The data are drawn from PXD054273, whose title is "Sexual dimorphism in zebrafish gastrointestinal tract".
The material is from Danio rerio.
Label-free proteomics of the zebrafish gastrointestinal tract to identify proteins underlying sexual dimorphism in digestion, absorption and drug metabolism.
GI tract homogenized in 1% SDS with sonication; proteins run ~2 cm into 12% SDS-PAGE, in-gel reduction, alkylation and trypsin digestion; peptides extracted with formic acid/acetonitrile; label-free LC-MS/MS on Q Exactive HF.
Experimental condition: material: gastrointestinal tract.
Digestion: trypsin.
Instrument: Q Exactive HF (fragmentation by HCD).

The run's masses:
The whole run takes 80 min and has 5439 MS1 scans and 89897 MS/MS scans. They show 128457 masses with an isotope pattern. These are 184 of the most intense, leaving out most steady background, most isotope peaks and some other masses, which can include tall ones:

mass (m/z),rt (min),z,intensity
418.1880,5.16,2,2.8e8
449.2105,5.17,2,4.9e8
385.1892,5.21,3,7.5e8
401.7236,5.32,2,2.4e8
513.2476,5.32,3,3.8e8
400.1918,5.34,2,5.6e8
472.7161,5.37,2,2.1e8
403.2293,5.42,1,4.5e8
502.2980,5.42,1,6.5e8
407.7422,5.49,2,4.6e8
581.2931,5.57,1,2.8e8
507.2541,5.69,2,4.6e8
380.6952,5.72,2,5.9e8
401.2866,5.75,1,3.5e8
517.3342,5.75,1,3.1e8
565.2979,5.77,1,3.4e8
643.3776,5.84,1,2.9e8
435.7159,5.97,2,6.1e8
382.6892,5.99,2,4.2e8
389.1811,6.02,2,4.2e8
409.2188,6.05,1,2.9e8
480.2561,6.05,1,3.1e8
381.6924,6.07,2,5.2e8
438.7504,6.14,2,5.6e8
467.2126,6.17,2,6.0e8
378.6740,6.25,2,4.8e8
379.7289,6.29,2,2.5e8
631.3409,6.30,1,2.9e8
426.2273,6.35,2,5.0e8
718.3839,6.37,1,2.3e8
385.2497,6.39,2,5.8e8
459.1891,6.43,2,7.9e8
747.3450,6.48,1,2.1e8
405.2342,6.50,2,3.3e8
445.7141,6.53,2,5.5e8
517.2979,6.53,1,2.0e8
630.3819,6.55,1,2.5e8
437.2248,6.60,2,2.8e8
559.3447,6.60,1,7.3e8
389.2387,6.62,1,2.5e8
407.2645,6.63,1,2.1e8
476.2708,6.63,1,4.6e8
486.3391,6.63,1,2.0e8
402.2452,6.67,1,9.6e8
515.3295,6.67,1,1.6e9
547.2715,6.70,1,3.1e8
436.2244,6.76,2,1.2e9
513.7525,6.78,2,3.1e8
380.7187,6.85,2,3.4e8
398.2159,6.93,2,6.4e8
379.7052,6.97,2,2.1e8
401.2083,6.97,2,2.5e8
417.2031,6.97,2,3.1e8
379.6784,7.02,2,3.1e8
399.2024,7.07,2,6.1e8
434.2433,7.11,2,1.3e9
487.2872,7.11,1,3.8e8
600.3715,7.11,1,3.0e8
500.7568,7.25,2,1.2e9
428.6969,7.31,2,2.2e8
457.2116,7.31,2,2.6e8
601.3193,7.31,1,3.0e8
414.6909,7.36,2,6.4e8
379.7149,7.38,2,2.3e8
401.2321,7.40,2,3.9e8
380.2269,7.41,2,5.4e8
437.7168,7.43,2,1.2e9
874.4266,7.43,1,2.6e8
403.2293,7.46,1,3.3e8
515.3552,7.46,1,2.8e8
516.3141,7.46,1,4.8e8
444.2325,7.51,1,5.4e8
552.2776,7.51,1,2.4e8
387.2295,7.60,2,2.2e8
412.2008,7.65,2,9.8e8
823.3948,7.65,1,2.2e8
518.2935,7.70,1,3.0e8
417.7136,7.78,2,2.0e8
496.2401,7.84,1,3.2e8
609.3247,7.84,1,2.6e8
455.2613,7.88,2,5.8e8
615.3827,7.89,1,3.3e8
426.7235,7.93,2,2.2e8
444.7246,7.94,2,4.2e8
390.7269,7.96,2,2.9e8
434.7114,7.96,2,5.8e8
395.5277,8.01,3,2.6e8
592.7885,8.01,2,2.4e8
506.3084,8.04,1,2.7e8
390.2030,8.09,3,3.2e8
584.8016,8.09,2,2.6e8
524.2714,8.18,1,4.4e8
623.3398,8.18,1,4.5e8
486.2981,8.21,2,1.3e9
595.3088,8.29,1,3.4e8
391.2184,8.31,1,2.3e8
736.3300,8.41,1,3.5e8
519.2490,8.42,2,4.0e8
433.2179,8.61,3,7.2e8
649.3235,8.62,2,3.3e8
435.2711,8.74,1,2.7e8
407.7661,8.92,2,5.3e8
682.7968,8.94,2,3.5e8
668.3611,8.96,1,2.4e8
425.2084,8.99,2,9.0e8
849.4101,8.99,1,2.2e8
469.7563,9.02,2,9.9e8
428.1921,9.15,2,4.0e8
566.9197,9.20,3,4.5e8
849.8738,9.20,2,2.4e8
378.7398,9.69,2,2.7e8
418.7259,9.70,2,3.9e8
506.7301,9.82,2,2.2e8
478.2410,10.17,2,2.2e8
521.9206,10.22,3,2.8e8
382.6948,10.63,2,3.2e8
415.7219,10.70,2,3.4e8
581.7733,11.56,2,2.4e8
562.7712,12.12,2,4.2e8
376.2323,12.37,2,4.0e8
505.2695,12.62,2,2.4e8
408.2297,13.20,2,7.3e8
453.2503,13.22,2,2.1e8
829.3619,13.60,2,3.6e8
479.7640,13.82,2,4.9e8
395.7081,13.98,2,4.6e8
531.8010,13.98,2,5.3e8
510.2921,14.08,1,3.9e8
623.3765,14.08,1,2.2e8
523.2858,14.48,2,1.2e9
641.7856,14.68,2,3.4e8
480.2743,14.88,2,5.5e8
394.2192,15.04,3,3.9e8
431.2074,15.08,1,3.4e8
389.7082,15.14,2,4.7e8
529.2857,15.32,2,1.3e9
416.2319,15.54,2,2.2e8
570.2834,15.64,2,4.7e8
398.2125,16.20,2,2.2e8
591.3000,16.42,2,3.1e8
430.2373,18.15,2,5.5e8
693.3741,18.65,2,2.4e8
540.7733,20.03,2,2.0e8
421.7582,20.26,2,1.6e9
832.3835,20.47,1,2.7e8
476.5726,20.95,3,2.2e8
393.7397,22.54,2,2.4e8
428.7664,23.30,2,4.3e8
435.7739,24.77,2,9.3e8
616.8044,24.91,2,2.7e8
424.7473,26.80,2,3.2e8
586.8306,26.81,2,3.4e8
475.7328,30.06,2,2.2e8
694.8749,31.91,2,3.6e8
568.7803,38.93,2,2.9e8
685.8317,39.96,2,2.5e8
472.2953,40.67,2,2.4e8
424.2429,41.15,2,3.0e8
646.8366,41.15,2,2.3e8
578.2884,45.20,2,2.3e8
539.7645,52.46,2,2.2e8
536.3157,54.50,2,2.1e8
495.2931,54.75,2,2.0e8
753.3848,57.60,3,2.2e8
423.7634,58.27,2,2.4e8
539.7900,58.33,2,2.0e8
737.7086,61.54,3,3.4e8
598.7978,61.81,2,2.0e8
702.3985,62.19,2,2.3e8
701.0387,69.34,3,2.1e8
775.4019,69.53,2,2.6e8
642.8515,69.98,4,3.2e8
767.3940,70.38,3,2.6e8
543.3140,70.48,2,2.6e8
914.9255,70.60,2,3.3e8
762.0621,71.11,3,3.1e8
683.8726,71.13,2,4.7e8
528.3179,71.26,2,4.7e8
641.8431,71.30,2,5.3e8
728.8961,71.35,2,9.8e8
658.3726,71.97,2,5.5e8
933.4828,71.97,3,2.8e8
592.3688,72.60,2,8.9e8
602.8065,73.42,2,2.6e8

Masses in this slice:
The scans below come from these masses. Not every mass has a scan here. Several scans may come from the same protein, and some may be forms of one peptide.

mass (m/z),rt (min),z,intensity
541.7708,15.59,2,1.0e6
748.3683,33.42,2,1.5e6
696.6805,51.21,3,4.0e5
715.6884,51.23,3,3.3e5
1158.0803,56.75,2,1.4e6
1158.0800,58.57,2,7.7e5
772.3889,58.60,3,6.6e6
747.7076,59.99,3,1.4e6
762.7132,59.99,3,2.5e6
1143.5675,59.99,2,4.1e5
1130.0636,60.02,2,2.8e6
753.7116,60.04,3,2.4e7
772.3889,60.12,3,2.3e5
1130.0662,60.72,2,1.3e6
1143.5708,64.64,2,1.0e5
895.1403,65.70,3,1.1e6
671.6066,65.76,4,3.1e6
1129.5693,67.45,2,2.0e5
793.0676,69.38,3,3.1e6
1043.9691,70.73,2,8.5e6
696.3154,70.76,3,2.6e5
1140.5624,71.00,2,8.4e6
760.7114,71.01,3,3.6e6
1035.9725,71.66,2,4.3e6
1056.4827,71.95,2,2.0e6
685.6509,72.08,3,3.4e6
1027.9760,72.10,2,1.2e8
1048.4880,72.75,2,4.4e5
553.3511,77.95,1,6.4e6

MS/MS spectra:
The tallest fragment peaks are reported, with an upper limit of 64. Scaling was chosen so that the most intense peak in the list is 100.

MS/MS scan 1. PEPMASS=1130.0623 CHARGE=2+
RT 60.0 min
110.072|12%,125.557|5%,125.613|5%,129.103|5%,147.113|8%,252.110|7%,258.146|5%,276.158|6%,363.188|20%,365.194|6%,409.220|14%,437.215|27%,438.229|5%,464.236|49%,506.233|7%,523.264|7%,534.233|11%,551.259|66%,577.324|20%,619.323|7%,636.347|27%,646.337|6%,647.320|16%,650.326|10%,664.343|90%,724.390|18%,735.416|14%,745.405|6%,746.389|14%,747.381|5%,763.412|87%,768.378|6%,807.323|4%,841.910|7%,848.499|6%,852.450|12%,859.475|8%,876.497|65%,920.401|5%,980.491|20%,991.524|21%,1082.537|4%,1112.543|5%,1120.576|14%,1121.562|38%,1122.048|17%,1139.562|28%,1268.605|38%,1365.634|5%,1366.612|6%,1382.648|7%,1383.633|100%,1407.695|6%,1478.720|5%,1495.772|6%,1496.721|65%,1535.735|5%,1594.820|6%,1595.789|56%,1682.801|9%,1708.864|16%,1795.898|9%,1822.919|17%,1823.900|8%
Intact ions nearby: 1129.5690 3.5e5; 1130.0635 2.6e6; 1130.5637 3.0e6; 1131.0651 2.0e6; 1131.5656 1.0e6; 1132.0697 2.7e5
ID: LGEHNIVIN(+0.98)EGTEQFITSEK, probability 99%
Source protein: trypsin (prss59.1, F1R894)
Fragment assignments:
* 110.072 = immonium H
* 129.103 = y1-18
* 147.113 = y1
* 252.110 = internal HN
* 258.146 = y2-18
* 276.158 = y2
* 363.188 = y3
* 365.194 = internal HNI
* 409.220 = a4
* 437.215 = b4
* 464.236 = y4
* 523.264 = a5
* 534.233 = b5-17
* 551.259 = b5
* 577.324 = y5
* 636.347 = a6
* 646.337 = b6-18
* 647.320 = b6-17
* 664.343 = b6
* 724.390 = y6
* 735.416 = a7
* 745.405 = b7-18
* 746.389 = b7-17
* 763.412 = b7
* 768.378 = b14^2
* 841.910 = b15^2
* 848.499 = a8
* 852.450 = y7
* 859.475 = b8-17
* 876.497 = b8
* 980.491 = y17^2
* 991.524 = b9
* 1082.537 = y9
* 1120.576 = b10
* 1121.562 = parent-17^2
* 1139.562 = y10
* 1268.605 = y11
* 1365.634 = y12-18
* 1366.612 = y12-17
* 1383.633 = y12
* 1407.695 = b13
* 1478.720 = y13-18
* 1496.721 = y13
* 1535.735 = b14
* 1595.789 = y14
* 1682.801 = b15
* 1708.864 = y15
* 1795.898 = b16
* 1822.919 = y16

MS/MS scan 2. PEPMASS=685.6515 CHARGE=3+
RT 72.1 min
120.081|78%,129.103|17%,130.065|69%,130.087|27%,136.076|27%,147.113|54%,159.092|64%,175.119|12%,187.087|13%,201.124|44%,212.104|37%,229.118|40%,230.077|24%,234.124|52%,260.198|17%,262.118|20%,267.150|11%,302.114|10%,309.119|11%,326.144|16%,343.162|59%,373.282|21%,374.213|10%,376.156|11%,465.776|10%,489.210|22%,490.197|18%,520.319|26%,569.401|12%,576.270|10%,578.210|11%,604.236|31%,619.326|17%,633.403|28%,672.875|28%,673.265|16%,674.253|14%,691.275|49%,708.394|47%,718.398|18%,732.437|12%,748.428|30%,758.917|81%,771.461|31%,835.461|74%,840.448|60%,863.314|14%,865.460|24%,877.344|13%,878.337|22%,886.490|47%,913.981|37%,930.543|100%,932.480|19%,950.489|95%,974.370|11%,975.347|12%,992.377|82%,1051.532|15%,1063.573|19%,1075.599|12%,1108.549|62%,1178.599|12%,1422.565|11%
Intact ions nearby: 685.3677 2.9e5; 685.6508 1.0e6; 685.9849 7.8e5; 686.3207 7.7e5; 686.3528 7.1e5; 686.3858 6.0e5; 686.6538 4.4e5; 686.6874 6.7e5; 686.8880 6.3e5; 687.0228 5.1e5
ID: NPNYDSWDLDSDIM(+15.99)LIK, probability 95%
Source protein: trypsin (prss59.1, F1R894)
Fragment assignments:
* 129.103 = y1-18
* 130.087 = y1-17
* 136.076 = immonium Y
* 147.113 = y1
* 159.092 = immonium W
* 201.124 = internal DL-28
* 212.104 = b2
* 229.118 = internal DL
* 260.198 = y2
* 302.114 = internal WD
* 309.119 = b3-17
* 326.144 = b3
* 373.282 = y3
* 374.213 = internal IM(+15.99)L
* 376.156 = internal DIM(+15.99)
* 489.210 = b4
* 490.197 = internal PNYD
* 520.319 = y4
* 569.401 = y5-64
* 604.236 = b5
* 633.403 = y5
* 673.265 = b6-18
* 691.275 = b6
* 748.428 = y6
* 771.461 = y7-64
* 835.461 = y7
* 877.344 = b7
* 886.490 = y8-64
* 932.480 = y8-18
* 950.489 = y8
* 974.370 = b8-18
* 975.347 = b8-17
* 992.377 = b8
* 1063.573 = y9
* 1178.599 = y10

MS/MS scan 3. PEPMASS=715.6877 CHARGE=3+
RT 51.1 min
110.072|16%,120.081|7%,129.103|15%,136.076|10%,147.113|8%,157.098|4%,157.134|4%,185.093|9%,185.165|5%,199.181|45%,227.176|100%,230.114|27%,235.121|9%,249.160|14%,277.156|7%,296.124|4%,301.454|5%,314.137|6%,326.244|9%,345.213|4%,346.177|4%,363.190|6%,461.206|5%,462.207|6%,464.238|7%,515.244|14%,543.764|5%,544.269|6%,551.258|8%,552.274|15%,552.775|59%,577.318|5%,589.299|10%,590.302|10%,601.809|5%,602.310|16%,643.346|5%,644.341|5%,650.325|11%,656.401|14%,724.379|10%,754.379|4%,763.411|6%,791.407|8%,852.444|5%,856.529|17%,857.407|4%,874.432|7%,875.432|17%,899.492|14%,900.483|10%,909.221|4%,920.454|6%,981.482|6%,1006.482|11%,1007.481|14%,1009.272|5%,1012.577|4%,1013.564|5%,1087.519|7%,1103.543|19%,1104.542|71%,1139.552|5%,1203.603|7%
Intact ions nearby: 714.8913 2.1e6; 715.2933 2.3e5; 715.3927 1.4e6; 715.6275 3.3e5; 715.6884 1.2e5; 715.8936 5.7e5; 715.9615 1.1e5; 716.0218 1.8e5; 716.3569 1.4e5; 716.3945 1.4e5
Relative to scan 1, this peptide measures about 114.07 Da lighter. The peaks in common include scan 1's y1, y3, y4, y5, y6, y7 and y10.
ID: GEHNIVINEGTEQFITSEK, probability 90%
Source protein: trypsin (prss59.1, F1R894)
Fragment assignments:
* 110.072 = immonium H
* 120.081 = immonium F
* 129.103 = y1-18
* 147.113 = y1
* 363.190 = y3
* 464.238 = y4
* 551.258 = b5
* 577.318 = y5
* 650.325 = b6
* 724.379 = y6
* 763.411 = b7
* 852.444 = y7
* 981.482 = y8
* 1006.482 = b9
* 1139.552 = y10

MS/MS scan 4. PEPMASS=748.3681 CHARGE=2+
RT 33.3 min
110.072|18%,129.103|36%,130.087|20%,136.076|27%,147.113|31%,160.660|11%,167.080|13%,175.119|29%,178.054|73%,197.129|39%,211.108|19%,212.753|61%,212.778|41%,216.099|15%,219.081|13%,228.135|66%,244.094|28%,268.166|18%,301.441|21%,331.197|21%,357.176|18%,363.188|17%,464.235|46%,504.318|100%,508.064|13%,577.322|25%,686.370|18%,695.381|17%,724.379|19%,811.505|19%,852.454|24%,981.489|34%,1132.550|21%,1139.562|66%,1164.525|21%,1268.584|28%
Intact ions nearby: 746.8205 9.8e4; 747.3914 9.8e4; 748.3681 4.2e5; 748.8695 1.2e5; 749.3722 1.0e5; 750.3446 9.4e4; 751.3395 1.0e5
Relative to scan 3, the neutral mass is about 649.32 Da lighter. Recurring here: scan 3's y1, y3, y4, y5, y6, y7, y8 and y10.
ID: INEGTEQFITSEK, probability 99%
Source protein: trypsin (prss59.1, F1R894)
Fragment assignments:
* 129.103 = y1-18
* 130.087 = y1-17
* 147.113 = y1
* 211.108 = b2-17
* 228.135 = b2
* 357.176 = b3
* 363.188 = y3
* 464.235 = y4
* 577.322 = y5
* 724.379 = y6
* 852.454 = y7
* 981.489 = y8
* 1139.562 = y10

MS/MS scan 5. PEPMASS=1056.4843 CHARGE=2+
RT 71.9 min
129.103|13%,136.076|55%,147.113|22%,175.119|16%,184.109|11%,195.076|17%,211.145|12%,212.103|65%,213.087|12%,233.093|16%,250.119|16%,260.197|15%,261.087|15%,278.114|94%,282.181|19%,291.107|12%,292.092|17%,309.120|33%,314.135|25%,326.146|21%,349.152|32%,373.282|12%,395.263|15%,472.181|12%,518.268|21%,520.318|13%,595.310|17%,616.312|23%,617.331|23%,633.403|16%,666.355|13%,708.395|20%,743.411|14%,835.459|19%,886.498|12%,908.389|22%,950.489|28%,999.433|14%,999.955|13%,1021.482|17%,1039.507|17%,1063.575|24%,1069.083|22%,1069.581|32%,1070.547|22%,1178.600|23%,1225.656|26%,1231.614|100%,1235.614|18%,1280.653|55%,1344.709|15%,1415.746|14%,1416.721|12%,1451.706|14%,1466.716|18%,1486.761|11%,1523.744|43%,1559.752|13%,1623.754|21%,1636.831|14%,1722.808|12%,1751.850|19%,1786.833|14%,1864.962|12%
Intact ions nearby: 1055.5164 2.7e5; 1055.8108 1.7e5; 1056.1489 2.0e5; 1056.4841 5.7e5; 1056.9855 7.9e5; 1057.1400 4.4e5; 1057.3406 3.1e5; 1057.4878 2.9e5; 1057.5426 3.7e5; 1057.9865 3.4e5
Relative to scan 2, the neutral mass is about 57.02 Da heavier. Shared peaks include that scan's y2, y3, y4, y5, y7, y8, y9 and y10.
ID: NPNYD(+57.02)SWDLDSDIM(+15.99)LIK, probability 75%
Source protein: trypsin (prss59.1, F1R894), if the peptide is right
Fragment assignments:
* 129.103 = y1-18
* 136.076 = immonium Y
* 147.113 = y1
* 184.109 = a2
* 195.076 = b2-17
* 212.103 = b2
* 260.197 = y2
* 309.120 = b3-17
* 326.146 = b3
* 373.282 = y3
* 472.181 = b4-17
* 520.318 = y4
* 633.403 = y5
* 835.459 = y7
* 950.489 = y8
* 1063.575 = y9
* 1178.600 = y10
* 1451.706 = y12
* 1559.752 = y13-64
* 1623.754 = y13
* 1786.833 = y14

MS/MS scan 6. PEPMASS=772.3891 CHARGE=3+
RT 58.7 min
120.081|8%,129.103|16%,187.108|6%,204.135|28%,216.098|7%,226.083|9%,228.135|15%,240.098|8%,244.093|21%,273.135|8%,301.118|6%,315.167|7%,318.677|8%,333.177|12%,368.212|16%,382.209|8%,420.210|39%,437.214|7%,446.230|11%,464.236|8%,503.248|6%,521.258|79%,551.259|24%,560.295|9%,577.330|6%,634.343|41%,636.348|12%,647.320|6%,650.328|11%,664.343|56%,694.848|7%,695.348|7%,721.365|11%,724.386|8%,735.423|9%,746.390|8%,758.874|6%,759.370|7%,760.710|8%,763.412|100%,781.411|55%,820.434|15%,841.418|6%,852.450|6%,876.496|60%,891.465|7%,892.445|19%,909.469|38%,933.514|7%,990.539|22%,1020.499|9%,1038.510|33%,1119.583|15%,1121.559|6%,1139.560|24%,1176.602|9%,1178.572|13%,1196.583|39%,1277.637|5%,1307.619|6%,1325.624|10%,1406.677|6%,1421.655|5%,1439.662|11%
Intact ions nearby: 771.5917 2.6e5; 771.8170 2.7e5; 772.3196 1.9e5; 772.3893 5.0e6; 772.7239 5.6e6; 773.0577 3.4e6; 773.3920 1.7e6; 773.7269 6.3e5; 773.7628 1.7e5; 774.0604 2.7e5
Compared with scan 1, the neutral mass is about 56.04 Da heavier. The peaks in common include that scan's b4, b5, b6, b7 and b8. Shifted by that mass: that scan's b10 to 1176.602 (b11 here), y12 to 1439.662.
ID: LGEHNIVINEGTEQFITSEK(+57.02), probability 55%; or LGEHNIVINEGTEQFITSE(+57.02)K, probability 15%
Source protein: trypsin (prss59.1, F1R894), if the peptide is right
Fragment assignments (first sequence):
* 120.081 = immonium F
* 187.108 = y1-17
* 204.135 = y1
* 216.098 = internal NE-28
* 226.083 = internal NE-18
* 228.135 = internal NI
* 244.093 = internal NE
* 315.167 = y2-18
* 333.177 = y2
* 382.209 = b7^2
* 420.210 = y3
* 437.214 = b4
* 446.230 = y7-18^2
* 503.248 = y4-18
* 521.258 = y4
* 551.259 = b5
* 560.295 = b10^2
* 634.343 = y5
* 636.348 = a6
* 647.320 = b6-17
* 664.343 = b6
* 694.848 = b13-18^2
* 695.348 = b13-18^2 M+1
* 746.390 = b7-17
* 758.874 = b14-18^2
* 759.370 = b14-17^2
* 763.412 = b7
* 781.411 = y6
* 841.418 = b15^2
* 876.496 = b8
* 891.465 = y7-18
* 892.445 = y7-17
* 909.469 = y7
* 990.539 = b9
* 1020.499 = y8-18
* 1038.510 = y8
* 1119.583 = b10
* 1121.559 = y9-18
* 1139.560 = y9
* 1176.602 = b11
* 1178.572 = y10-18
* 1196.583 = y10
* 1307.619 = y11-18
* 1325.624 = y11
* 1421.655 = y12-18
* 1439.662 = y12

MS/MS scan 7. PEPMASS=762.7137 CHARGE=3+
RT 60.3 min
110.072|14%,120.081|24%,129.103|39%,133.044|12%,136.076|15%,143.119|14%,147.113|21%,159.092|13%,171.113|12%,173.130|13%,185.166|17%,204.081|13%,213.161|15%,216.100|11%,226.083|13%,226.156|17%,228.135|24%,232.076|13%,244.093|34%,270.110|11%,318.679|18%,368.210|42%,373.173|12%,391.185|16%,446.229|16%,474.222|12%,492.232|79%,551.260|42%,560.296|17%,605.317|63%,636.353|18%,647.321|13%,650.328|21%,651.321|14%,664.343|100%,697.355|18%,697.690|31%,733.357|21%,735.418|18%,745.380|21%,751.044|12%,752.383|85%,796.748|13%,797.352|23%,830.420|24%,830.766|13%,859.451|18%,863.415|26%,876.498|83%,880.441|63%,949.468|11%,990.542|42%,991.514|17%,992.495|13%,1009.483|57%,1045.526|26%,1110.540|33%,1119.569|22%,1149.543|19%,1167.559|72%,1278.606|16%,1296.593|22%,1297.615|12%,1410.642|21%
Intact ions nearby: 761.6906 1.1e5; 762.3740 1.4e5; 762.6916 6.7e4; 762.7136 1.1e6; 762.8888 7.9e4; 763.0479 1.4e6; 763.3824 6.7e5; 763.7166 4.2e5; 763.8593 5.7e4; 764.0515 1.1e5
Against scan 1, this peptide measures about 27.01 Da heavier. Shared peaks include scan 1's b5, b6, b8 and y1. Shifted by that mass: that scan's y12 to 1410.642.
ID: LGEHNIVINEGTEQFITS(+27.99)EK, probability 85%
Source protein: trypsin (prss59.1, F1R894)
Fragment assignments:
* 110.072 = immonium H
* 120.081 = immonium F
* 129.103 = y1-18
* 143.119 = a2
* 147.113 = y1
* 171.113 = b2
* 185.166 = internal IV-28
* 213.161 = internal IV
* 216.100 = internal NE-28
* 226.083 = internal NE-18
* 228.135 = internal NI
* 244.093 = internal NE
* 373.173 = y3-18
* 391.185 = y3
* 474.222 = y4-18
* 492.232 = y4
* 551.260 = b5
* 560.296 = b10^2
* 605.317 = y5
* 636.353 = a6
* 647.321 = b6-17
* 664.343 = b6
* 752.383 = y6
* 863.415 = y7-17
* 876.498 = b8
* 880.441 = y7
* 990.542 = b9
* 1009.483 = y8
* 1110.540 = y9
* 1149.543 = y10-18
* 1167.559 = y10
* 1296.593 = y11
* 1410.642 = y12

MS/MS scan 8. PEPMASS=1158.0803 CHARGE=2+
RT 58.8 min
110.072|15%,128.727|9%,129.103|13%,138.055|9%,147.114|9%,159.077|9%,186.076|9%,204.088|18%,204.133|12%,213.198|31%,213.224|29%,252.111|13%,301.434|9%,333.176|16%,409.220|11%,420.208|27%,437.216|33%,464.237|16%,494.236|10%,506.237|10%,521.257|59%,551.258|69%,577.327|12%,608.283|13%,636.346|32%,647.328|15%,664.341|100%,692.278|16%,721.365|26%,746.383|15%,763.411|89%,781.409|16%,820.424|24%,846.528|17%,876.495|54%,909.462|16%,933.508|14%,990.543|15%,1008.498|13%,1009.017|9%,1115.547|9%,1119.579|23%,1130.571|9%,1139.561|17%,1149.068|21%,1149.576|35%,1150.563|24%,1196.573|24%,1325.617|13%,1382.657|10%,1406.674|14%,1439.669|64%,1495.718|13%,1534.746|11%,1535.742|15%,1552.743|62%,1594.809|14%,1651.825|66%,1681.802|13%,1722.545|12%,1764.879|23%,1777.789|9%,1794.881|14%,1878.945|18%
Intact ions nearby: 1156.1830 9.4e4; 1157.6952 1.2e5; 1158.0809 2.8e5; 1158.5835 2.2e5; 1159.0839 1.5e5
Relative to scan 7, this peptide measures about 29.03 Da heavier. Shared peaks include scan 7's b5, b6, b8, b9 and y1. Moved by the same mass: that scan's y3 to 420.208, y4 to 521.257, y6 to 781.409, y7 to 909.462, y9 to 1139.561.
ID: LGEHNIVINEGTEQFITSE(+57.02)K, probability 75%
Source protein: trypsin (prss59.1, F1R894), if the peptide is right
Fragment assignments:
* 110.072 = immonium H
* 129.103 = y1-18
* 147.114 = y1
* 159.077 = internal GT
* 252.111 = internal HN
* 333.176 = y2
* 409.220 = a4
* 420.208 = y3
* 437.216 = b4
* 494.236 = internal EHNI
* 521.257 = y4
* 551.258 = b5
* 636.346 = a6
* 664.341 = b6
* 746.383 = b7-17
* 763.411 = b7
* 781.409 = y6
* 876.495 = b8
* 909.462 = y7
* 990.543 = b9
* 1008.498 = y17^2
* 1119.579 = b10
* 1139.561 = y9
* 1149.068 = parent-18^2
* 1149.576 = parent-17^2
* 1196.573 = y10
* 1325.617 = y11
* 1406.674 = b13
* 1439.669 = y12
* 1534.746 = b14
* 1535.742 = y13-17
* 1552.743 = y13
* 1651.825 = y14
* 1681.802 = b15
* 1764.879 = y15
* 1794.881 = b16
* 1878.945 = y16

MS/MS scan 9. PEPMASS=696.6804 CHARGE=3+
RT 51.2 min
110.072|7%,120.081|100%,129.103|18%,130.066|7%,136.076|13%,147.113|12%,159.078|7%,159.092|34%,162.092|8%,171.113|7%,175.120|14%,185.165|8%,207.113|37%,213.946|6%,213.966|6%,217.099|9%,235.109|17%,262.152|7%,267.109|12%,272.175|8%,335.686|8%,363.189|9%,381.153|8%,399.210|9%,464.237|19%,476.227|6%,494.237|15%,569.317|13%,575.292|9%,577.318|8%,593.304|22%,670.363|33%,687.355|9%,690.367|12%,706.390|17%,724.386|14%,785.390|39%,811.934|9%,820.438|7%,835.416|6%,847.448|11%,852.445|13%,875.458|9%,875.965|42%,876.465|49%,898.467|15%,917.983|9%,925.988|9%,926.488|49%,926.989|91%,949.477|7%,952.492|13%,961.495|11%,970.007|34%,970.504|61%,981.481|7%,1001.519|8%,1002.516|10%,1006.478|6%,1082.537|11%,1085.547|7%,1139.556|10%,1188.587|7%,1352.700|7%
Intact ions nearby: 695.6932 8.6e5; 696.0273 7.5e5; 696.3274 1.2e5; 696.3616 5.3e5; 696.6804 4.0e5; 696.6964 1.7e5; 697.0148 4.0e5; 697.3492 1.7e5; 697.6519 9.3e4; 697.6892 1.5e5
Compared with scan 3, this peptide measures about 57.02 Da lighter. The two peak together, so the shorter may have broken off the longer in the ion source. The peaks in common include that scan's y1, y3, y4, y5, y6, y7, y8 and y10. Moved by the same mass: scan 3's b5 to 494.237 (b4 here), b6 to 593.304 (b5 here), b7 to 706.390 (b6 here), b9 to 949.477 (b8 here).
ID: EHNIVINEGTEQFITSEK, probability 99%
Source protein: trypsin (prss59.1, F1R894)
Fragment assignments:
* 110.072 = immonium H
* 120.081 = immonium F
* 129.103 = y1-18
* 130.066 = y2-17^2
* 147.113 = y1
* 267.109 = b2
* 363.189 = y3
* 381.153 = b3
* 464.237 = y4
* 476.227 = b4-18
* 494.237 = b4
* 575.292 = b5-18
* 577.318 = y5
* 593.304 = b5
* 706.390 = b6
* 724.386 = y6
* 820.438 = b7
* 835.416 = y7-17
* 852.445 = y7
* 949.477 = b8
* 981.481 = y8
* 1082.537 = y9
* 1139.556 = y10

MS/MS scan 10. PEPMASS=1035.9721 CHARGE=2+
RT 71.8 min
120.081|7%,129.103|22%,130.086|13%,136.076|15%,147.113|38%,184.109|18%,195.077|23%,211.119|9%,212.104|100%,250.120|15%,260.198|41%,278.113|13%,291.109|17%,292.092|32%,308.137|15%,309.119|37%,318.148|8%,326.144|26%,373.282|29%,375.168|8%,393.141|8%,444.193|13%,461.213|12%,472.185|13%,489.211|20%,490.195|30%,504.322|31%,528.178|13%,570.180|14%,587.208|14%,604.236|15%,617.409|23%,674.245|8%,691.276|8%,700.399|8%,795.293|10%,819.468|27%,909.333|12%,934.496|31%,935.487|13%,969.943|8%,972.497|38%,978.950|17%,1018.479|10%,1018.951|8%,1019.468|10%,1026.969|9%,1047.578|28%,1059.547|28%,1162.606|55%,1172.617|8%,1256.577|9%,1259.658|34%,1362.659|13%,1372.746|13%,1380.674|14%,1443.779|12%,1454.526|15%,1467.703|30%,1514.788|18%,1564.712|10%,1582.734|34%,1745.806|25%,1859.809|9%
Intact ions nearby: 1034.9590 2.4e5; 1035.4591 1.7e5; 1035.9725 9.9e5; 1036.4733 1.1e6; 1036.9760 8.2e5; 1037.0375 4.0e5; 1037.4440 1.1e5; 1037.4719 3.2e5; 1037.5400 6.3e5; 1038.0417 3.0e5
Against scan 2, this peptide measures about 16.00 Da heavier. The peaks in common include that scan's b2, b3, b4, b5, b6, y1, y2 and y3.
ID: NPNYDSW(+31.99)DLDSDIMLIK, probability 90%
Source protein: trypsin (prss59.1, F1R894)
Fragment assignments:
* 129.103 = y1-18
* 130.086 = y1-17
* 136.076 = immonium Y
* 147.113 = y1
* 184.109 = a2
* 195.077 = b2-17
* 212.104 = b2
* 250.120 = internal NY-28
* 260.198 = y2
* 278.113 = internal NY
* 308.137 = b3-18
* 309.119 = b3-17
* 326.144 = b3
* 373.282 = y3
* 375.168 = internal PNY
* 393.141 = internal NYD
* 461.213 = a4
* 472.185 = b4-17
* 489.211 = b4
* 490.195 = internal PNYD
* 504.322 = y4
* 587.208 = b5-17
* 604.236 = b5
* 617.409 = y5
* 674.245 = b6-17
* 691.276 = b6
* 795.293 = internal PNYDSW(+31.99)
* 819.468 = y7
* 909.333 = b7
* 934.496 = y8
* 969.943 = y16-18^2
* 978.950 = y16^2
* 1026.969 = parent-18^2
* 1047.578 = y9
* 1162.606 = y10
* 1362.659 = y11-18
* 1380.674 = y11
* 1454.526 = b12
* 1467.703 = y12
* 1564.712 = y13-18
* 1582.734 = y13
* 1745.806 = y14

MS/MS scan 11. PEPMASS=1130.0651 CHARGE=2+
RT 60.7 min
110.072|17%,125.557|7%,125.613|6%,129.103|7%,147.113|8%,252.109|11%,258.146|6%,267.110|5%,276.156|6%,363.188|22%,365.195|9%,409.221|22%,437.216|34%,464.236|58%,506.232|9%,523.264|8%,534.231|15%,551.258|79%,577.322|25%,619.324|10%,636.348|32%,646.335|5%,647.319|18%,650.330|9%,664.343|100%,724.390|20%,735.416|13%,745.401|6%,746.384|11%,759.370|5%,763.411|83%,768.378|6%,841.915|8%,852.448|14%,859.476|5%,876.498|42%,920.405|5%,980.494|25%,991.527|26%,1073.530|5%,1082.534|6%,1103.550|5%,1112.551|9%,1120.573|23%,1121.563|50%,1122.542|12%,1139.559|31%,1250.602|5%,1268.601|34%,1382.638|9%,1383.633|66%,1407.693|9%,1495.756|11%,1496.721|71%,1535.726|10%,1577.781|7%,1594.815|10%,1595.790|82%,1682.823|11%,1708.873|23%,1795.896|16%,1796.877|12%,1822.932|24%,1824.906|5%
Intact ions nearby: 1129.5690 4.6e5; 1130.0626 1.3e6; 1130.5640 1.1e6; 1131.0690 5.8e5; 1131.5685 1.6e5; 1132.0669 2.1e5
The same precursor as scan 1. Shared peaks include that scan's y10, y11, y12, y13, y14, y15, y16 and y17^2.
ID: LGEHNIVIN(+0.98)EGTEQFITSEK, probability 99%
Source protein: trypsin (prss59.1, F1R894)
Fragment assignments:
* 110.072 = immonium H
* 129.103 = y1-18
* 147.113 = y1
* 252.109 = internal HN
* 258.146 = y2-18
* 267.110 = internal EH
* 276.156 = y2
* 363.188 = y3
* 365.195 = internal HNI
* 409.221 = a4
* 437.216 = b4
* 464.236 = y4
* 523.264 = a5
* 534.231 = b5-17
* 551.258 = b5
* 577.322 = y5
* 636.348 = a6
* 646.335 = b6-18
* 647.319 = b6-17
* 664.343 = b6
* 724.390 = y6
* 735.416 = a7
* 745.401 = b7-18
* 746.384 = b7-17
* 759.370 = b14-18^2
* 763.411 = b7
* 768.378 = b14^2
* 841.915 = b15^2
* 852.448 = y7
* 859.476 = b8-17
* 876.498 = b8
* 980.494 = y17^2
* 991.527 = b9
* 1073.530 = y19^2
* 1082.534 = y9
* 1103.550 = b10-17
* 1120.573 = b10
* 1121.563 = parent-17^2
* 1122.542 = y10-17
* 1139.559 = y10
* 1250.602 = y11-18
* 1268.601 = y11
* 1383.633 = y12
* 1407.693 = b13
* 1496.721 = y13
* 1535.726 = b14
* 1577.781 = y14-18
* 1595.790 = y14
* 1682.823 = b15
* 1708.873 = y15
* 1795.896 = b16
* 1822.932 = y16

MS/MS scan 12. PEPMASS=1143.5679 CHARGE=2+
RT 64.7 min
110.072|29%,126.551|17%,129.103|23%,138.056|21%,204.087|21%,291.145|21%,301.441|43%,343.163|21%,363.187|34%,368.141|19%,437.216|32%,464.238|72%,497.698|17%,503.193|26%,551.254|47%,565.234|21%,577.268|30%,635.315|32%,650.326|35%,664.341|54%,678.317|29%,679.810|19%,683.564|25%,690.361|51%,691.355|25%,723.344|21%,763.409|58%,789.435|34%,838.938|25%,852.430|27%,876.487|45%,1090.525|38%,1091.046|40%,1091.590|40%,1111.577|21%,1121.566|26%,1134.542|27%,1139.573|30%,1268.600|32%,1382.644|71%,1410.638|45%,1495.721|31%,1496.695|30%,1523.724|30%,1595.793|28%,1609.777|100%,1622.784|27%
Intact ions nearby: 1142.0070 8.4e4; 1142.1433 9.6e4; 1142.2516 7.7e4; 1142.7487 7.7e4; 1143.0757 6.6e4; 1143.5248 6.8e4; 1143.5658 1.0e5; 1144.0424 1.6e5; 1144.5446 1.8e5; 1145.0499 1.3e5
ID: none found

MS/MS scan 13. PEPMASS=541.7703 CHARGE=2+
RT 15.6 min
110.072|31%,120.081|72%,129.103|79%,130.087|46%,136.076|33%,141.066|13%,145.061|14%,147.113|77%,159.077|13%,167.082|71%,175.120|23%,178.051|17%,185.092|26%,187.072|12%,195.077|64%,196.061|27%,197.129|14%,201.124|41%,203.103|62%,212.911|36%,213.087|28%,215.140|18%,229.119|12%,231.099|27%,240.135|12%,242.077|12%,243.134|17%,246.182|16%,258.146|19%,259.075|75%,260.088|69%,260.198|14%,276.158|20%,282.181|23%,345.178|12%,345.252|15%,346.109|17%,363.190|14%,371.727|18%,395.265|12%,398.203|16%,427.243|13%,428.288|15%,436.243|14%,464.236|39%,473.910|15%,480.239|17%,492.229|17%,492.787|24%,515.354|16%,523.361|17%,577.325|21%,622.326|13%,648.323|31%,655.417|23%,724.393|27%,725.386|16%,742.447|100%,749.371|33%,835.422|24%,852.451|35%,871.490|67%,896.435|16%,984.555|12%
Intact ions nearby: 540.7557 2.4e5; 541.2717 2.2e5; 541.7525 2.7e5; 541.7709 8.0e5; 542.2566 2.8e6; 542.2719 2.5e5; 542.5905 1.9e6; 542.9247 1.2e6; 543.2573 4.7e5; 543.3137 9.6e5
Relative to scan 4, the neutral mass is about 413.20 Da lighter. Recurring here: that scan's y1, y3, y4, y5, y6 and y7.
ID: TEQFITSEK, probability 99%
Source protein: trypsin (prss59.1, F1R894)
Fragment assignments:
* 120.081 = immonium F
* 129.103 = y1-18
* 130.087 = y1-17
* 147.113 = y1
* 203.103 = a2
* 213.087 = b2-18
* 231.099 = b2
* 258.146 = y2-18
* 276.158 = y2
* 345.178 = y3-18
* 363.190 = y3
* 464.236 = y4
* 577.325 = y5
* 724.393 = y6
* 835.422 = y7-17
* 852.451 = y7

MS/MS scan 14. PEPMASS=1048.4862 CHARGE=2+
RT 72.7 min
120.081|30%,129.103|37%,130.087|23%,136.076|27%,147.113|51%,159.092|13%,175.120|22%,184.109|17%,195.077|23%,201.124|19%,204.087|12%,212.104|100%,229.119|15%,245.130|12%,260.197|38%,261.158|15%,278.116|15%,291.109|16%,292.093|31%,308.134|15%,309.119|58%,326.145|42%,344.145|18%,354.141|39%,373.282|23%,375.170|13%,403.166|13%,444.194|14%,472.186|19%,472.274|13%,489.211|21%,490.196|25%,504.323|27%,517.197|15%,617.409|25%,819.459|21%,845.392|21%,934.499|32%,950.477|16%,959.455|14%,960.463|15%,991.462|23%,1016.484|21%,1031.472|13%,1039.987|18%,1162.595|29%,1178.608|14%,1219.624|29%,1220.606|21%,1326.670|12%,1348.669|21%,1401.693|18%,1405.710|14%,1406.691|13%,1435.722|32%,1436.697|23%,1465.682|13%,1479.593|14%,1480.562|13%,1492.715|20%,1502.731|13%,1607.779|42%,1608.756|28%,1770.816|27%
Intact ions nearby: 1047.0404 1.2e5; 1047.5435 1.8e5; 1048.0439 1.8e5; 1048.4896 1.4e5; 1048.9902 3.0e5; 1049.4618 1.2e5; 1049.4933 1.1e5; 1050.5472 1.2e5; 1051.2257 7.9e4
Compared with scan 10, the neutral mass is about 25.03 Da heavier. Shared peaks include that scan's y1, y2, y3, y4, y5, y7, y8 and y10. Shifted by that mass, divided by the ion's charge: that scan's y13 to 1607.779, y14 to 1770.816, y16^2 to 991.462.
ID: NPNYD(+57.02)SWDLDSDIMLIK, probability 60%; or NPNYDSWD(+57.02)LDSDIMLIK, probability 15%
Source protein: trypsin (prss59.1, F1R894), if the peptide is right
Fragment assignments (first sequence):
* 129.103 = y1-18
* 130.087 = y1-17
* 136.076 = immonium Y
* 147.113 = y1
* 159.092 = immonium W
* 184.109 = a2
* 195.077 = b2-17
* 201.124 = internal DL-28
* 212.104 = b2
* 229.119 = internal DL
* 245.130 = internal IM
* 260.197 = y2
* 278.116 = internal NY
* 308.134 = b3-18
* 309.119 = b3-17
* 326.145 = b3
* 344.145 = internal DLD
* 373.282 = y3
* 375.170 = internal PNY
* 472.186 = b4-17
* 489.211 = b4
* 504.323 = y4
* 617.409 = y5
* 819.459 = y7
* 934.499 = y8
* 991.462 = y16^2
* 1039.987 = parent-17^2
* 1162.595 = y10
* 1348.669 = y11
* 1435.722 = y12
* 1479.593 = b12
* 1607.779 = y13
* 1770.816 = y14

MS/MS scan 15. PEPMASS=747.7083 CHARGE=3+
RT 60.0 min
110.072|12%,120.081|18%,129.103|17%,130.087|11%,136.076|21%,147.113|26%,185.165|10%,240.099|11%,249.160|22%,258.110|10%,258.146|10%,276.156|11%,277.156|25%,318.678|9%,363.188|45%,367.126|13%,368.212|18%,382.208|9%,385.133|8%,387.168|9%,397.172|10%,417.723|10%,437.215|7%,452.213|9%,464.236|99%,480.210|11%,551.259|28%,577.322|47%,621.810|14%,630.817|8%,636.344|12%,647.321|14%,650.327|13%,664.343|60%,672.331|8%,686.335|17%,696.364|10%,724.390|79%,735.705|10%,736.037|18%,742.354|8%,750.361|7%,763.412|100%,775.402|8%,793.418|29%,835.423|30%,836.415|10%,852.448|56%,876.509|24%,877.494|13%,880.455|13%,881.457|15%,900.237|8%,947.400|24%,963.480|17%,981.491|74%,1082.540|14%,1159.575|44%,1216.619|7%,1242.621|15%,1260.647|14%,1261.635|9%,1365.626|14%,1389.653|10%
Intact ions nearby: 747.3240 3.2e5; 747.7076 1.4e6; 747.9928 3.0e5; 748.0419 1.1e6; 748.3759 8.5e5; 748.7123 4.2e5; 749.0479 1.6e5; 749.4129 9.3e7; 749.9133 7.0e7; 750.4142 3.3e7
Relative to scan 1, the neutral mass is about 18.01 Da lighter. Shared peaks include scan 1's y1, y2, y3, y4, y5, y6, y7 and y9. Moved by the same mass: that scan's y12 to 1365.626.
ID: LGEHNIVIN(-17.03)EGTEQFITSEK, probability 70%
Source protein: trypsin (prss59.1, F1R894), if the peptide is right
Fragment assignments:
* 110.072 = immonium H
* 120.081 = immonium F
* 129.103 = y1-18
* 130.087 = y1-17
* 147.113 = y1
* 240.099 = internal EQ-18
* 258.110 = internal EQ
* 258.146 = y2-18
* 276.156 = y2
* 363.188 = y3
* 382.208 = b7^2
* 397.172 = internal IN(-17.03)EG
* 417.723 = y7-18^2
* 437.215 = b4
* 464.236 = y4
* 551.259 = b5
* 577.322 = y5
* 621.810 = b12-18^2
* 630.817 = b12^2
* 636.344 = a6
* 647.321 = b6-17
* 664.343 = b6
* 686.335 = b13-18^2
* 724.390 = y6
* 750.361 = b14-18^2
* 763.412 = b7
* 835.423 = y7-17
* 852.448 = y7
* 963.480 = y8-18
* 981.491 = y8
* 1082.540 = y9
* 1159.575 = b11
* 1242.621 = b12-18
* 1365.626 = y12

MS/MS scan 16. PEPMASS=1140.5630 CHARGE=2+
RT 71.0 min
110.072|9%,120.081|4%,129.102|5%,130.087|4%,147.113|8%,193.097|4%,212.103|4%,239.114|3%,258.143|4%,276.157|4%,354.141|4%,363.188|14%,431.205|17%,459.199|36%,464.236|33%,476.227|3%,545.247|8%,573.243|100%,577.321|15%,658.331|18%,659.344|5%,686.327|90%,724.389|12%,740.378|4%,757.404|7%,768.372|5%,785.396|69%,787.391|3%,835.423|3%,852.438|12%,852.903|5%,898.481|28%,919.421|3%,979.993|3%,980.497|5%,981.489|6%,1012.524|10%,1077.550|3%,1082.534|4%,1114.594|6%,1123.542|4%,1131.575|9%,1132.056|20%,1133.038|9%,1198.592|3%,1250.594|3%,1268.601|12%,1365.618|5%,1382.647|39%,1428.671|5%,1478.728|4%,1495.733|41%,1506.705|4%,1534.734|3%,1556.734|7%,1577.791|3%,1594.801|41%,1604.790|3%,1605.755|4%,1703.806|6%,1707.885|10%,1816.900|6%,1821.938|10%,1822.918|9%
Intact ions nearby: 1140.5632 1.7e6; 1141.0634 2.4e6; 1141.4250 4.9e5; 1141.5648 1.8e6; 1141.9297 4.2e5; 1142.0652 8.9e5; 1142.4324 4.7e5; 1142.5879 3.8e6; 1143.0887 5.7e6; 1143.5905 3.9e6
Against scan 11, the neutral mass is about 21.00 Da heavier. The peaks in common include scan 11's y2, y3, y4, y5, y6, y7, y9 and y11. Shifted by that mass: scan 11's b9 to 1012.524, b13 to 1428.671, b14 to 1556.734, b15 to 1703.806, b16 to 1816.900.
ID: LGEHNIVINEGTEQFITSEK with a sodium ion in place of a proton (+21.982 Da); the site is not settled, probability 90%
Source protein: trypsin (prss59.1, F1R894)
Fragment assignments:
* 110.072 = immonium H
* 120.081 = immonium F
* 129.102 = y1-18
* 130.087 = y1-17
* 147.113 = y1
* 258.143 = y2-18
* 276.157 = y2
* 363.188 = y3
* 431.205 = a4
* 459.199 = b4
* 464.236 = y4
* 545.247 = a5
* 573.243 = b5
* 577.321 = y5
* 658.331 = a6
* 686.327 = b6
* 724.389 = y6
* 757.404 = a7
* 768.372 = b7-17
* 785.396 = b7
* 835.423 = y7-17
* 852.438 = y7
* 898.481 = b8
* 979.993 = y17^2
* 980.497 = y17^2 M+1
* 981.489 = y8
* 1012.524 = b9
* 1082.534 = y9
* 1123.542 = b10-18
* 1132.056 = parent-17^2
* 1198.592 = b11
* 1250.594 = y11-18
* 1268.601 = y11
* 1365.618 = y12-17
* 1382.647 = y12
* 1428.671 = b13
* 1495.733 = y13
* 1556.734 = b14
* 1577.791 = y14-17
* 1594.801 = y14
* 1703.806 = b15
* 1707.885 = y15
* 1816.900 = b16
* 1821.938 = y16

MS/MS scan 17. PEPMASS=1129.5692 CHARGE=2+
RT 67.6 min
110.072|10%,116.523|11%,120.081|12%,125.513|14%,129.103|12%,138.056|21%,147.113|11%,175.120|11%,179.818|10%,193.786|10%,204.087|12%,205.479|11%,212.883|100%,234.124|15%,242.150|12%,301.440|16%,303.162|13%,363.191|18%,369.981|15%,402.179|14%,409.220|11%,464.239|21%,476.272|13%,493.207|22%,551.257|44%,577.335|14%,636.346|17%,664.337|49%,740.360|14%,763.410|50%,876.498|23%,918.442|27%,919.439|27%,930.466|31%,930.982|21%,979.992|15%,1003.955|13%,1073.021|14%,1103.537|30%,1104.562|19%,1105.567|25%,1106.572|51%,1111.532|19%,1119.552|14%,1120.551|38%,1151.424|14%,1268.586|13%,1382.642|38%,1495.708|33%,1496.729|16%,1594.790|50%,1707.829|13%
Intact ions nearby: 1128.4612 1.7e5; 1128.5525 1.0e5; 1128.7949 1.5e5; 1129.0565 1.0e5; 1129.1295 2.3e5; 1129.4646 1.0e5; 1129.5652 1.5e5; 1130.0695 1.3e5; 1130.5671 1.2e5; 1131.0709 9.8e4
Compared with scan 1, this peptide measures about 0.99 Da lighter. Shared peaks include that scan's b5, b6, b7, b8, y1, y3, y4 and y11. Moved by the same mass, divided by the ion's charge: that scan's y12 to 1382.642, y13 to 1495.708, y14 to 1594.790, y17^2 to 979.992.
ID: LGEHNIVINEGTEQFITSEK, probability 99%
Source protein: trypsin (prss59.1, F1R894)
Fragment assignments:
* 110.072 = immonium H
* 120.081 = immonium F
* 129.103 = y1-18
* 147.113 = y1
* 363.191 = y3
* 464.239 = y4
* 551.257 = b5
* 636.346 = a6
* 664.337 = b6
* 763.410 = b7
* 876.498 = b8
* 979.992 = y17^2
* 1073.021 = y19^2
* 1120.551 = parent-18^2
* 1268.586 = y11
* 1382.642 = y12
* 1495.708 = y13
* 1594.790 = y14

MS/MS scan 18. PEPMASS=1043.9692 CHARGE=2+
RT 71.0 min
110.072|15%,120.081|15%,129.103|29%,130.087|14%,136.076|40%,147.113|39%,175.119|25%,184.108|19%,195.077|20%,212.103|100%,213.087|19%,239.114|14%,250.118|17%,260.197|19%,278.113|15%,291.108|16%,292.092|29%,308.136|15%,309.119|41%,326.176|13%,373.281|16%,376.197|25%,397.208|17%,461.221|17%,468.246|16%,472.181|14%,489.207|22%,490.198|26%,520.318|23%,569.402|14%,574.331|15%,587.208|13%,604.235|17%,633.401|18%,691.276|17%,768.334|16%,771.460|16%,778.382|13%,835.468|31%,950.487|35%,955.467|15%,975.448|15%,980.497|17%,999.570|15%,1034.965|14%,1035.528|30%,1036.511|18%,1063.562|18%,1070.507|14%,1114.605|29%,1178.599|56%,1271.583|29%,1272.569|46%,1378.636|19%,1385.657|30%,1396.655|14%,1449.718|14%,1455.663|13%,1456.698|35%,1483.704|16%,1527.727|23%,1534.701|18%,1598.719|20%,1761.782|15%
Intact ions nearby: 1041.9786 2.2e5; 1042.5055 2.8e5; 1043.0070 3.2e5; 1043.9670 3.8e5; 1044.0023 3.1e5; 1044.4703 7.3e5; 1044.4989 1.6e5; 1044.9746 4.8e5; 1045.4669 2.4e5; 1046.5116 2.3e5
Against scan 10, this peptide measures about 15.99 Da heavier. Recurring here: scan 10's b2, b4, b5, b6, y1, y2 and y3. Moved by the same mass: scan 10's y4 to 520.318, y5 to 633.401, y7 to 835.468, y8 to 950.487, y9 to 1063.562.
ID: NPNYDSW(+31.99)DLDSDIM(+15.99)LIK, probability 90%
Source protein: trypsin (prss59.1, F1R894)
Fragment assignments:
* 129.103 = y1-18
* 130.087 = y1-17
* 136.076 = immonium Y
* 147.113 = y1
* 184.108 = a2
* 195.077 = b2-17
* 212.103 = b2
* 250.118 = internal NY-28
* 260.197 = y2
* 278.113 = internal NY
* 308.136 = b3-18
* 309.119 = b3-17
* 373.281 = y3
* 472.181 = b4-17
* 489.207 = b4
* 520.318 = y4
* 569.402 = y5-64
* 587.208 = b5-17
* 604.235 = b5
* 633.401 = y5
* 691.276 = b6
* 771.460 = y7-64
* 835.468 = y7
* 950.487 = y8
* 999.570 = y9-64
* 1034.965 = parent-18^2
* 1063.562 = y9
* 1114.605 = y10-64
* 1178.599 = y10
* 1378.636 = y11-18
* 1396.655 = y11
* 1483.704 = y12
* 1598.719 = y13
* 1761.782 = y14

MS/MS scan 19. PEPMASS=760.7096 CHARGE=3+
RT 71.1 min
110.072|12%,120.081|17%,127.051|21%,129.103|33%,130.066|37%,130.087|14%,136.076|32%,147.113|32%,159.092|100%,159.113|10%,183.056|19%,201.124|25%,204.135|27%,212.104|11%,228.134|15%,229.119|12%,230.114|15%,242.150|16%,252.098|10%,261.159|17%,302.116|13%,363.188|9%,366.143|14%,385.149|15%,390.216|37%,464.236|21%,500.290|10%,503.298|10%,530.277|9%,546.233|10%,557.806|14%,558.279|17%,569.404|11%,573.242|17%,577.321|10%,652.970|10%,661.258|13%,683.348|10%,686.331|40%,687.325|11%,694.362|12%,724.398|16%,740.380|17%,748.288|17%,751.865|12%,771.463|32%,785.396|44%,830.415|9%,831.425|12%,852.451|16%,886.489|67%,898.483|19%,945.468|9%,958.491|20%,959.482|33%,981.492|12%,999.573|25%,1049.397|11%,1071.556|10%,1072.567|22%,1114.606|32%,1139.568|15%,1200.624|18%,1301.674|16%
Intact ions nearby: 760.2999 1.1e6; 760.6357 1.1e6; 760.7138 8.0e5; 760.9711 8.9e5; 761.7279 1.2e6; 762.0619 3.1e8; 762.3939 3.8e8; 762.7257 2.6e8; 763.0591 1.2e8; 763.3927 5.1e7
The same neutral mass as scan 16, at another charge and at about the same time. Shared peaks include scan 16's b8, y1, y3, y4, y5, y6, y7 and y8.
ID: LGEHNIVINEGTEQFITSEK, carrying a sodium ion in place of a proton (+21.982 Da) at an undetermined site, probability 90%
Source protein: trypsin (prss59.1, F1R894)
Fragment assignments:
* 110.072 = immonium H
* 120.081 = immonium F
* 129.103 = y1-18
* 130.066 = y2-17^2
* 130.087 = y1-17
* 147.113 = y1
* 363.188 = y3
* 464.236 = y4
* 573.242 = b5
* 577.321 = y5
* 686.331 = b6
* 724.398 = y6
* 785.396 = b7
* 852.451 = y7
* 898.483 = b8
* 959.482 = b17^2
* 981.492 = y8
* 1139.568 = y10

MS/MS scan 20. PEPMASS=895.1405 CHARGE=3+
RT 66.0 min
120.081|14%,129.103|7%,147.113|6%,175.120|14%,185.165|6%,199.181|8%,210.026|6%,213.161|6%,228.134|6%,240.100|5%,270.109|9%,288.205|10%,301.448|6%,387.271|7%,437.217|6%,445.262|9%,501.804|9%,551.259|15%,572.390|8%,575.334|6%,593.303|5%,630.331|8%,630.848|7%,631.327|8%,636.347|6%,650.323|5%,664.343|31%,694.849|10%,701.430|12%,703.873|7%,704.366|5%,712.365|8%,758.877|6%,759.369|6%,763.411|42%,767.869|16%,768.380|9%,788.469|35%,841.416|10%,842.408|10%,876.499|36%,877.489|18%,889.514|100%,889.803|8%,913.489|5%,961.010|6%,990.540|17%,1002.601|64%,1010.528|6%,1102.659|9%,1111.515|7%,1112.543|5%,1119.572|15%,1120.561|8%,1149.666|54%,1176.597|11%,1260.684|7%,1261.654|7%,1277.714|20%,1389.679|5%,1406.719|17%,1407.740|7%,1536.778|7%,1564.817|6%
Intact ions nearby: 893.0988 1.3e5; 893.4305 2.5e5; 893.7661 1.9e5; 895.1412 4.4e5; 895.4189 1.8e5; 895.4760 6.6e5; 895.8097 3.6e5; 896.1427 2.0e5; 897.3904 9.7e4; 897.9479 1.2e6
Against scan 17, the neutral mass is about 425.28 Da heavier. The peaks in common include that scan's b5, b6, b7 and b8. Moved by the same mass: scan 17's y1 to 572.390 (y4 here), y3 to 788.469 (y6 here), y4 to 889.514 (y7 here).
ID: LGEHNIVINEGTEQFITSEK(+57.02)VIR, probability 70%
Source protein: trypsin (prss59.1, F1R894), if the peptide is right
Fragment assignments:
* 120.081 = immonium F
* 175.120 = y1
* 185.165 = internal IV-28
* 213.161 = internal IV
* 228.134 = internal NI
* 288.205 = y2
* 387.271 = y3
* 437.217 = b4
* 445.262 = y7^2
* 501.804 = y8^2
* 551.259 = b5
* 572.390 = y4
* 575.334 = y9^2
* 630.331 = b12-18^2
* 630.848 = y10-17^2
* 636.347 = a6
* 664.343 = b6
* 694.849 = b13-18^2
* 701.430 = y5
* 758.877 = b14-18^2
* 759.369 = b14-17^2
* 763.411 = b7
* 767.869 = b14^2
* 788.469 = y6
* 841.416 = b15^2
* 876.499 = b8
* 889.514 = y7
* 961.010 = y16^2
* 990.540 = b9
* 1002.601 = y8
* 1010.528 = y17^2
* 1119.572 = b10
* 1149.666 = y9
* 1176.597 = b11
* 1260.684 = y10-17
* 1277.714 = y10
* 1389.679 = b13-17
* 1406.719 = b13
* 1564.817 = y13

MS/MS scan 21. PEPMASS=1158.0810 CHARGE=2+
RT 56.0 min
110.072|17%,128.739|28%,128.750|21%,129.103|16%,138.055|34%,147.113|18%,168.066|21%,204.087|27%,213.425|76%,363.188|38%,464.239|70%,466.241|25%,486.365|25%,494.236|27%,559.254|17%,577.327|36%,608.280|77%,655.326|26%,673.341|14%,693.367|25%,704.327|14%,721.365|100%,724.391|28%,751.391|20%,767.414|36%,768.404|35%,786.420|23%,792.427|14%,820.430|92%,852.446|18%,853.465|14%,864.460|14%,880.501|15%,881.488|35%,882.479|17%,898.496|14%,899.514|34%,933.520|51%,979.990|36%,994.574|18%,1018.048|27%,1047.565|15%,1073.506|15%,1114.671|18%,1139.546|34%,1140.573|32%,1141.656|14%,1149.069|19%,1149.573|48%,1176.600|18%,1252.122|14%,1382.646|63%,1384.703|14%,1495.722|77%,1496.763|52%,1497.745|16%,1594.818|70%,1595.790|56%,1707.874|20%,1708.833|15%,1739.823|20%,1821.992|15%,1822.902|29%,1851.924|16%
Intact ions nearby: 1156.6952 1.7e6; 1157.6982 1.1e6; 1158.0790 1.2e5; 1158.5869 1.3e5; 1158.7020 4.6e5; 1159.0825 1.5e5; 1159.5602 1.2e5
ID: LGE(+57.02)HNIVINEGTEQFITSEK, probability 45%; or LGEH(+57.02)NIVINEGTEQFITSEK, probability 25%
Source protein: trypsin (prss59.1, F1R894), if the peptide is right
Fragment assignments (first sequence):
* 110.072 = immonium H
* 129.103 = y1-18
* 147.113 = y1
* 363.188 = y3
* 464.239 = y4
* 466.241 = a4
* 494.236 = b4
* 577.327 = y5
* 608.280 = b5
* 693.367 = a6
* 704.327 = b6-17
* 721.365 = b6
* 724.391 = y6
* 820.430 = b7
* 852.446 = y7
* 933.520 = b8
* 979.990 = y17^2
* 1047.565 = b9
* 1139.546 = y10
* 1149.069 = parent-18^2
* 1149.573 = parent-17^2
* 1176.600 = b10
* 1382.646 = y12
* 1495.722 = y13
* 1594.818 = y14
* 1707.874 = y15
* 1851.924 = b16

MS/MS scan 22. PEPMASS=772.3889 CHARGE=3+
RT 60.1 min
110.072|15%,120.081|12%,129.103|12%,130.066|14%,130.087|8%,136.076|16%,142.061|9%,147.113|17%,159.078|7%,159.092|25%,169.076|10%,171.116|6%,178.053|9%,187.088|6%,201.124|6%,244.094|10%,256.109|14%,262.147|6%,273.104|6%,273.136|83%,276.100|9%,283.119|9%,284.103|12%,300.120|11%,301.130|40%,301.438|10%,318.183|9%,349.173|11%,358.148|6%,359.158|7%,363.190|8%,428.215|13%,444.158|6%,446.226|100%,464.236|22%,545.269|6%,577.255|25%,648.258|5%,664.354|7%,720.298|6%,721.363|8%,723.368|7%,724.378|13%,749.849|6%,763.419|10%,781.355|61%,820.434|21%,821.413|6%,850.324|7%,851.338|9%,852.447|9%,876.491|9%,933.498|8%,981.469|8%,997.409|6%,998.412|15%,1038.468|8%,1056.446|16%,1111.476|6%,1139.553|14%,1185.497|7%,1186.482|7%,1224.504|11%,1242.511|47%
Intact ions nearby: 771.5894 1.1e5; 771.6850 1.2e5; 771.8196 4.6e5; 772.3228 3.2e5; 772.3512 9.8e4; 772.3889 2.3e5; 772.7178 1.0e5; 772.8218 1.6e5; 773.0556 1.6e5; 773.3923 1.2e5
ID: LGEH(+57.02)NIVINEGTEQFITSEK, probability 40%; or LGE(+57.02)HNIVINEGTEQFITSEK, probability 15%; or (+57.02)-LGEHNIVINEGTEQFITSEK, probability 5%; or LGEHNIVINE(+57.02)GTEQFITSEK, probability 5%
Source protein: trypsin (prss59.1, F1R894), if the peptide is right
Fragment assignments (first sequence):
* 110.072 = immonium H
* 120.081 = immonium F
* 129.103 = y1-18
* 130.066 = y2-17^2
* 130.087 = y1-17
* 147.113 = y1
* 171.116 = b2
* 359.158 = internal TEQ
* 363.190 = y3
* 446.226 = y4-18
* 464.236 = y4
* 721.363 = b6
* 723.368 = b13-18^2
* 724.378 = y6
* 820.434 = b7
* 852.447 = y7
* 933.498 = b8
* 1139.553 = y10

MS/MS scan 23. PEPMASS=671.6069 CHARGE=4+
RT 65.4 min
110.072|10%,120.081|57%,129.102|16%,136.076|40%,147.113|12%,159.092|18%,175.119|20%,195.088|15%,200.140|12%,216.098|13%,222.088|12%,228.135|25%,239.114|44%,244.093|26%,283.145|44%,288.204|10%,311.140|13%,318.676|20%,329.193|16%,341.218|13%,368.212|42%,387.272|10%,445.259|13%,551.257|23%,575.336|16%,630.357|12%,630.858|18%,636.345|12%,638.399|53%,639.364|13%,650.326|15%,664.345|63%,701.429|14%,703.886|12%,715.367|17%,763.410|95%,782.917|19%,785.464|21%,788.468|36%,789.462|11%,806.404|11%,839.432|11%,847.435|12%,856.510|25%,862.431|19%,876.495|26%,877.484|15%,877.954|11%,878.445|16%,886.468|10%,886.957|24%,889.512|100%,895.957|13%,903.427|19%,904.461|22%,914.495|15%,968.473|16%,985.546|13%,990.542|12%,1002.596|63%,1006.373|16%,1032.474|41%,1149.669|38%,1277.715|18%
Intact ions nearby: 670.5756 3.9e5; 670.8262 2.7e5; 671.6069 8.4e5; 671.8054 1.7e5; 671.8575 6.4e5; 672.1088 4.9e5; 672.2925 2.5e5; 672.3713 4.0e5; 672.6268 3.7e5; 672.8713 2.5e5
ID: LGEHNIVINEGTEQFITSEK(+57.02)VIR, probability 40%; or LGEHNIVINEGTEQFITSE(+57.02)KVIR, probability 35%
Source protein: trypsin (prss59.1, F1R894), if the peptide is right
Fragment assignments (first sequence):
* 110.072 = immonium H
* 120.081 = immonium F
* 175.119 = y1
* 200.140 = internal NI-28
* 216.098 = internal NE-28
* 228.135 = internal NI
* 244.093 = internal NE
* 288.204 = y2
* 387.272 = y3
* 445.259 = y7^2
* 551.257 = b5
* 575.336 = y9^2
* 630.357 = y10-18^2
* 630.858 = y10-17^2
* 636.345 = a6
* 639.364 = y10^2
* 664.345 = b6
* 701.429 = y5
* 703.886 = y11^2
* 763.410 = b7
* 782.917 = y13^2
* 788.468 = y6
* 847.435 = y14^2
* 876.495 = b8
* 889.512 = y7
* 895.957 = y15-17^2
* 904.461 = y15^2
* 990.542 = b9
* 1002.596 = y8
* 1149.669 = y9
* 1277.715 = y10

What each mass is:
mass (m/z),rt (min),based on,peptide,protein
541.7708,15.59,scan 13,TEQFITSEK,prss59.1
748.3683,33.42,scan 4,INEGTEQFITSEK,prss59.1
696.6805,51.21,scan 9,EHNIVINEGTEQFITSEK,prss59.1
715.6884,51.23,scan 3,GEHNIVINEGTEQFITSEK,prss59.1
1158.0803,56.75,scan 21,LGE(+57.02)HNIVINEGTEQFITSEK (only a guess),"prss59.1, if the peptide is right"
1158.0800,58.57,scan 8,LGEHNIVINEGTEQFITSE(+57.02)K (uncertain),"prss59.1, if the peptide is right"
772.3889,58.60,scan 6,LGEHNIVINEGTEQFITSEK(+57.02) (uncertain),"prss59.1, if the peptide is right"
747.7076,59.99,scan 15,LGEHNIVIN(-17.03)EGTEQFITSEK (uncertain),"prss59.1, if the peptide is right"
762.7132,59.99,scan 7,LGEHNIVINEGTEQFITS(+27.99)EK,prss59.1
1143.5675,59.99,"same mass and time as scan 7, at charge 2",LGEHNIVINEGTEQFITS(+27.99)EK,prss59.1
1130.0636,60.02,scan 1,LGEHNIVIN(+0.98)EGTEQFITSEK,prss59.1
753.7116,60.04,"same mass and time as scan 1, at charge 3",LGEHNIVIN(+0.98)EGTEQFITSEK,prss59.1
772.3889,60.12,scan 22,LGEH(+57.02)NIVINEGTEQFITSEK (only a guess),"prss59.1, if the peptide is right"
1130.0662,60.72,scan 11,LGEHNIVIN(+0.98)EGTEQFITSEK,prss59.1
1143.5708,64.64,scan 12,no label,-
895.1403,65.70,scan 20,LGEHNIVINEGTEQFITSEK(+57.02)VIR (uncertain),"prss59.1, if the peptide is right"
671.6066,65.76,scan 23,LGEHNIVINEGTEQFITSEK(+57.02)VIR (only a guess),"prss59.1, if the peptide is right"
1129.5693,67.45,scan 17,LGEHNIVINEGTEQFITSEK,prss59.1
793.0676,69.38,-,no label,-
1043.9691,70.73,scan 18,NPNYDSW(+31.99)DLDSDIM(+15.99)LIK,prss59.1
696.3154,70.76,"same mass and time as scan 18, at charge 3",NPNYDSW(+31.99)DLDSDIM(+15.99)LIK,prss59.1
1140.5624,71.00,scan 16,"LGEHNIVINEGTEQFITSEK plus a sodium ion in place of a proton (+21.982 Da), site not determined",prss59.1
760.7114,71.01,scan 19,"LGEHNIVINEGTEQFITSEK, carrying a sodium ion in place of a proton (+21.982 Da) at an undetermined site",prss59.1
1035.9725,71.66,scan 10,NPNYDSW(+31.99)DLDSDIMLIK,prss59.1
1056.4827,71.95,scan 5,NPNYD(+57.02)SWDLDSDIM(+15.99)LIK (uncertain),"prss59.1, if the peptide is right"
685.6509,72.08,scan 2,NPNYDSWDLDSDIM(+15.99)LIK,prss59.1
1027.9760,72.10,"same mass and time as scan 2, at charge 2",NPNYDSWDLDSDIM(+15.99)LIK,prss59.1
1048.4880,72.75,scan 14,NPNYD(+57.02)SWDLDSDIMLIK (uncertain),"prss59.1, if the peptide is right"
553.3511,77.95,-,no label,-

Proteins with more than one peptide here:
- Scans 1, 2, 3, 4, 7, 9, 10, 11, 13, 16, 17, 18 and 19: 6 peptides of trypsin (prss59.1, F1R894). These scans cover residues 70-89 and 93-109 of its 242 residues. Scans 5, 6, 8, 14, 15, 20, 21, 22 and 23 may belong here too.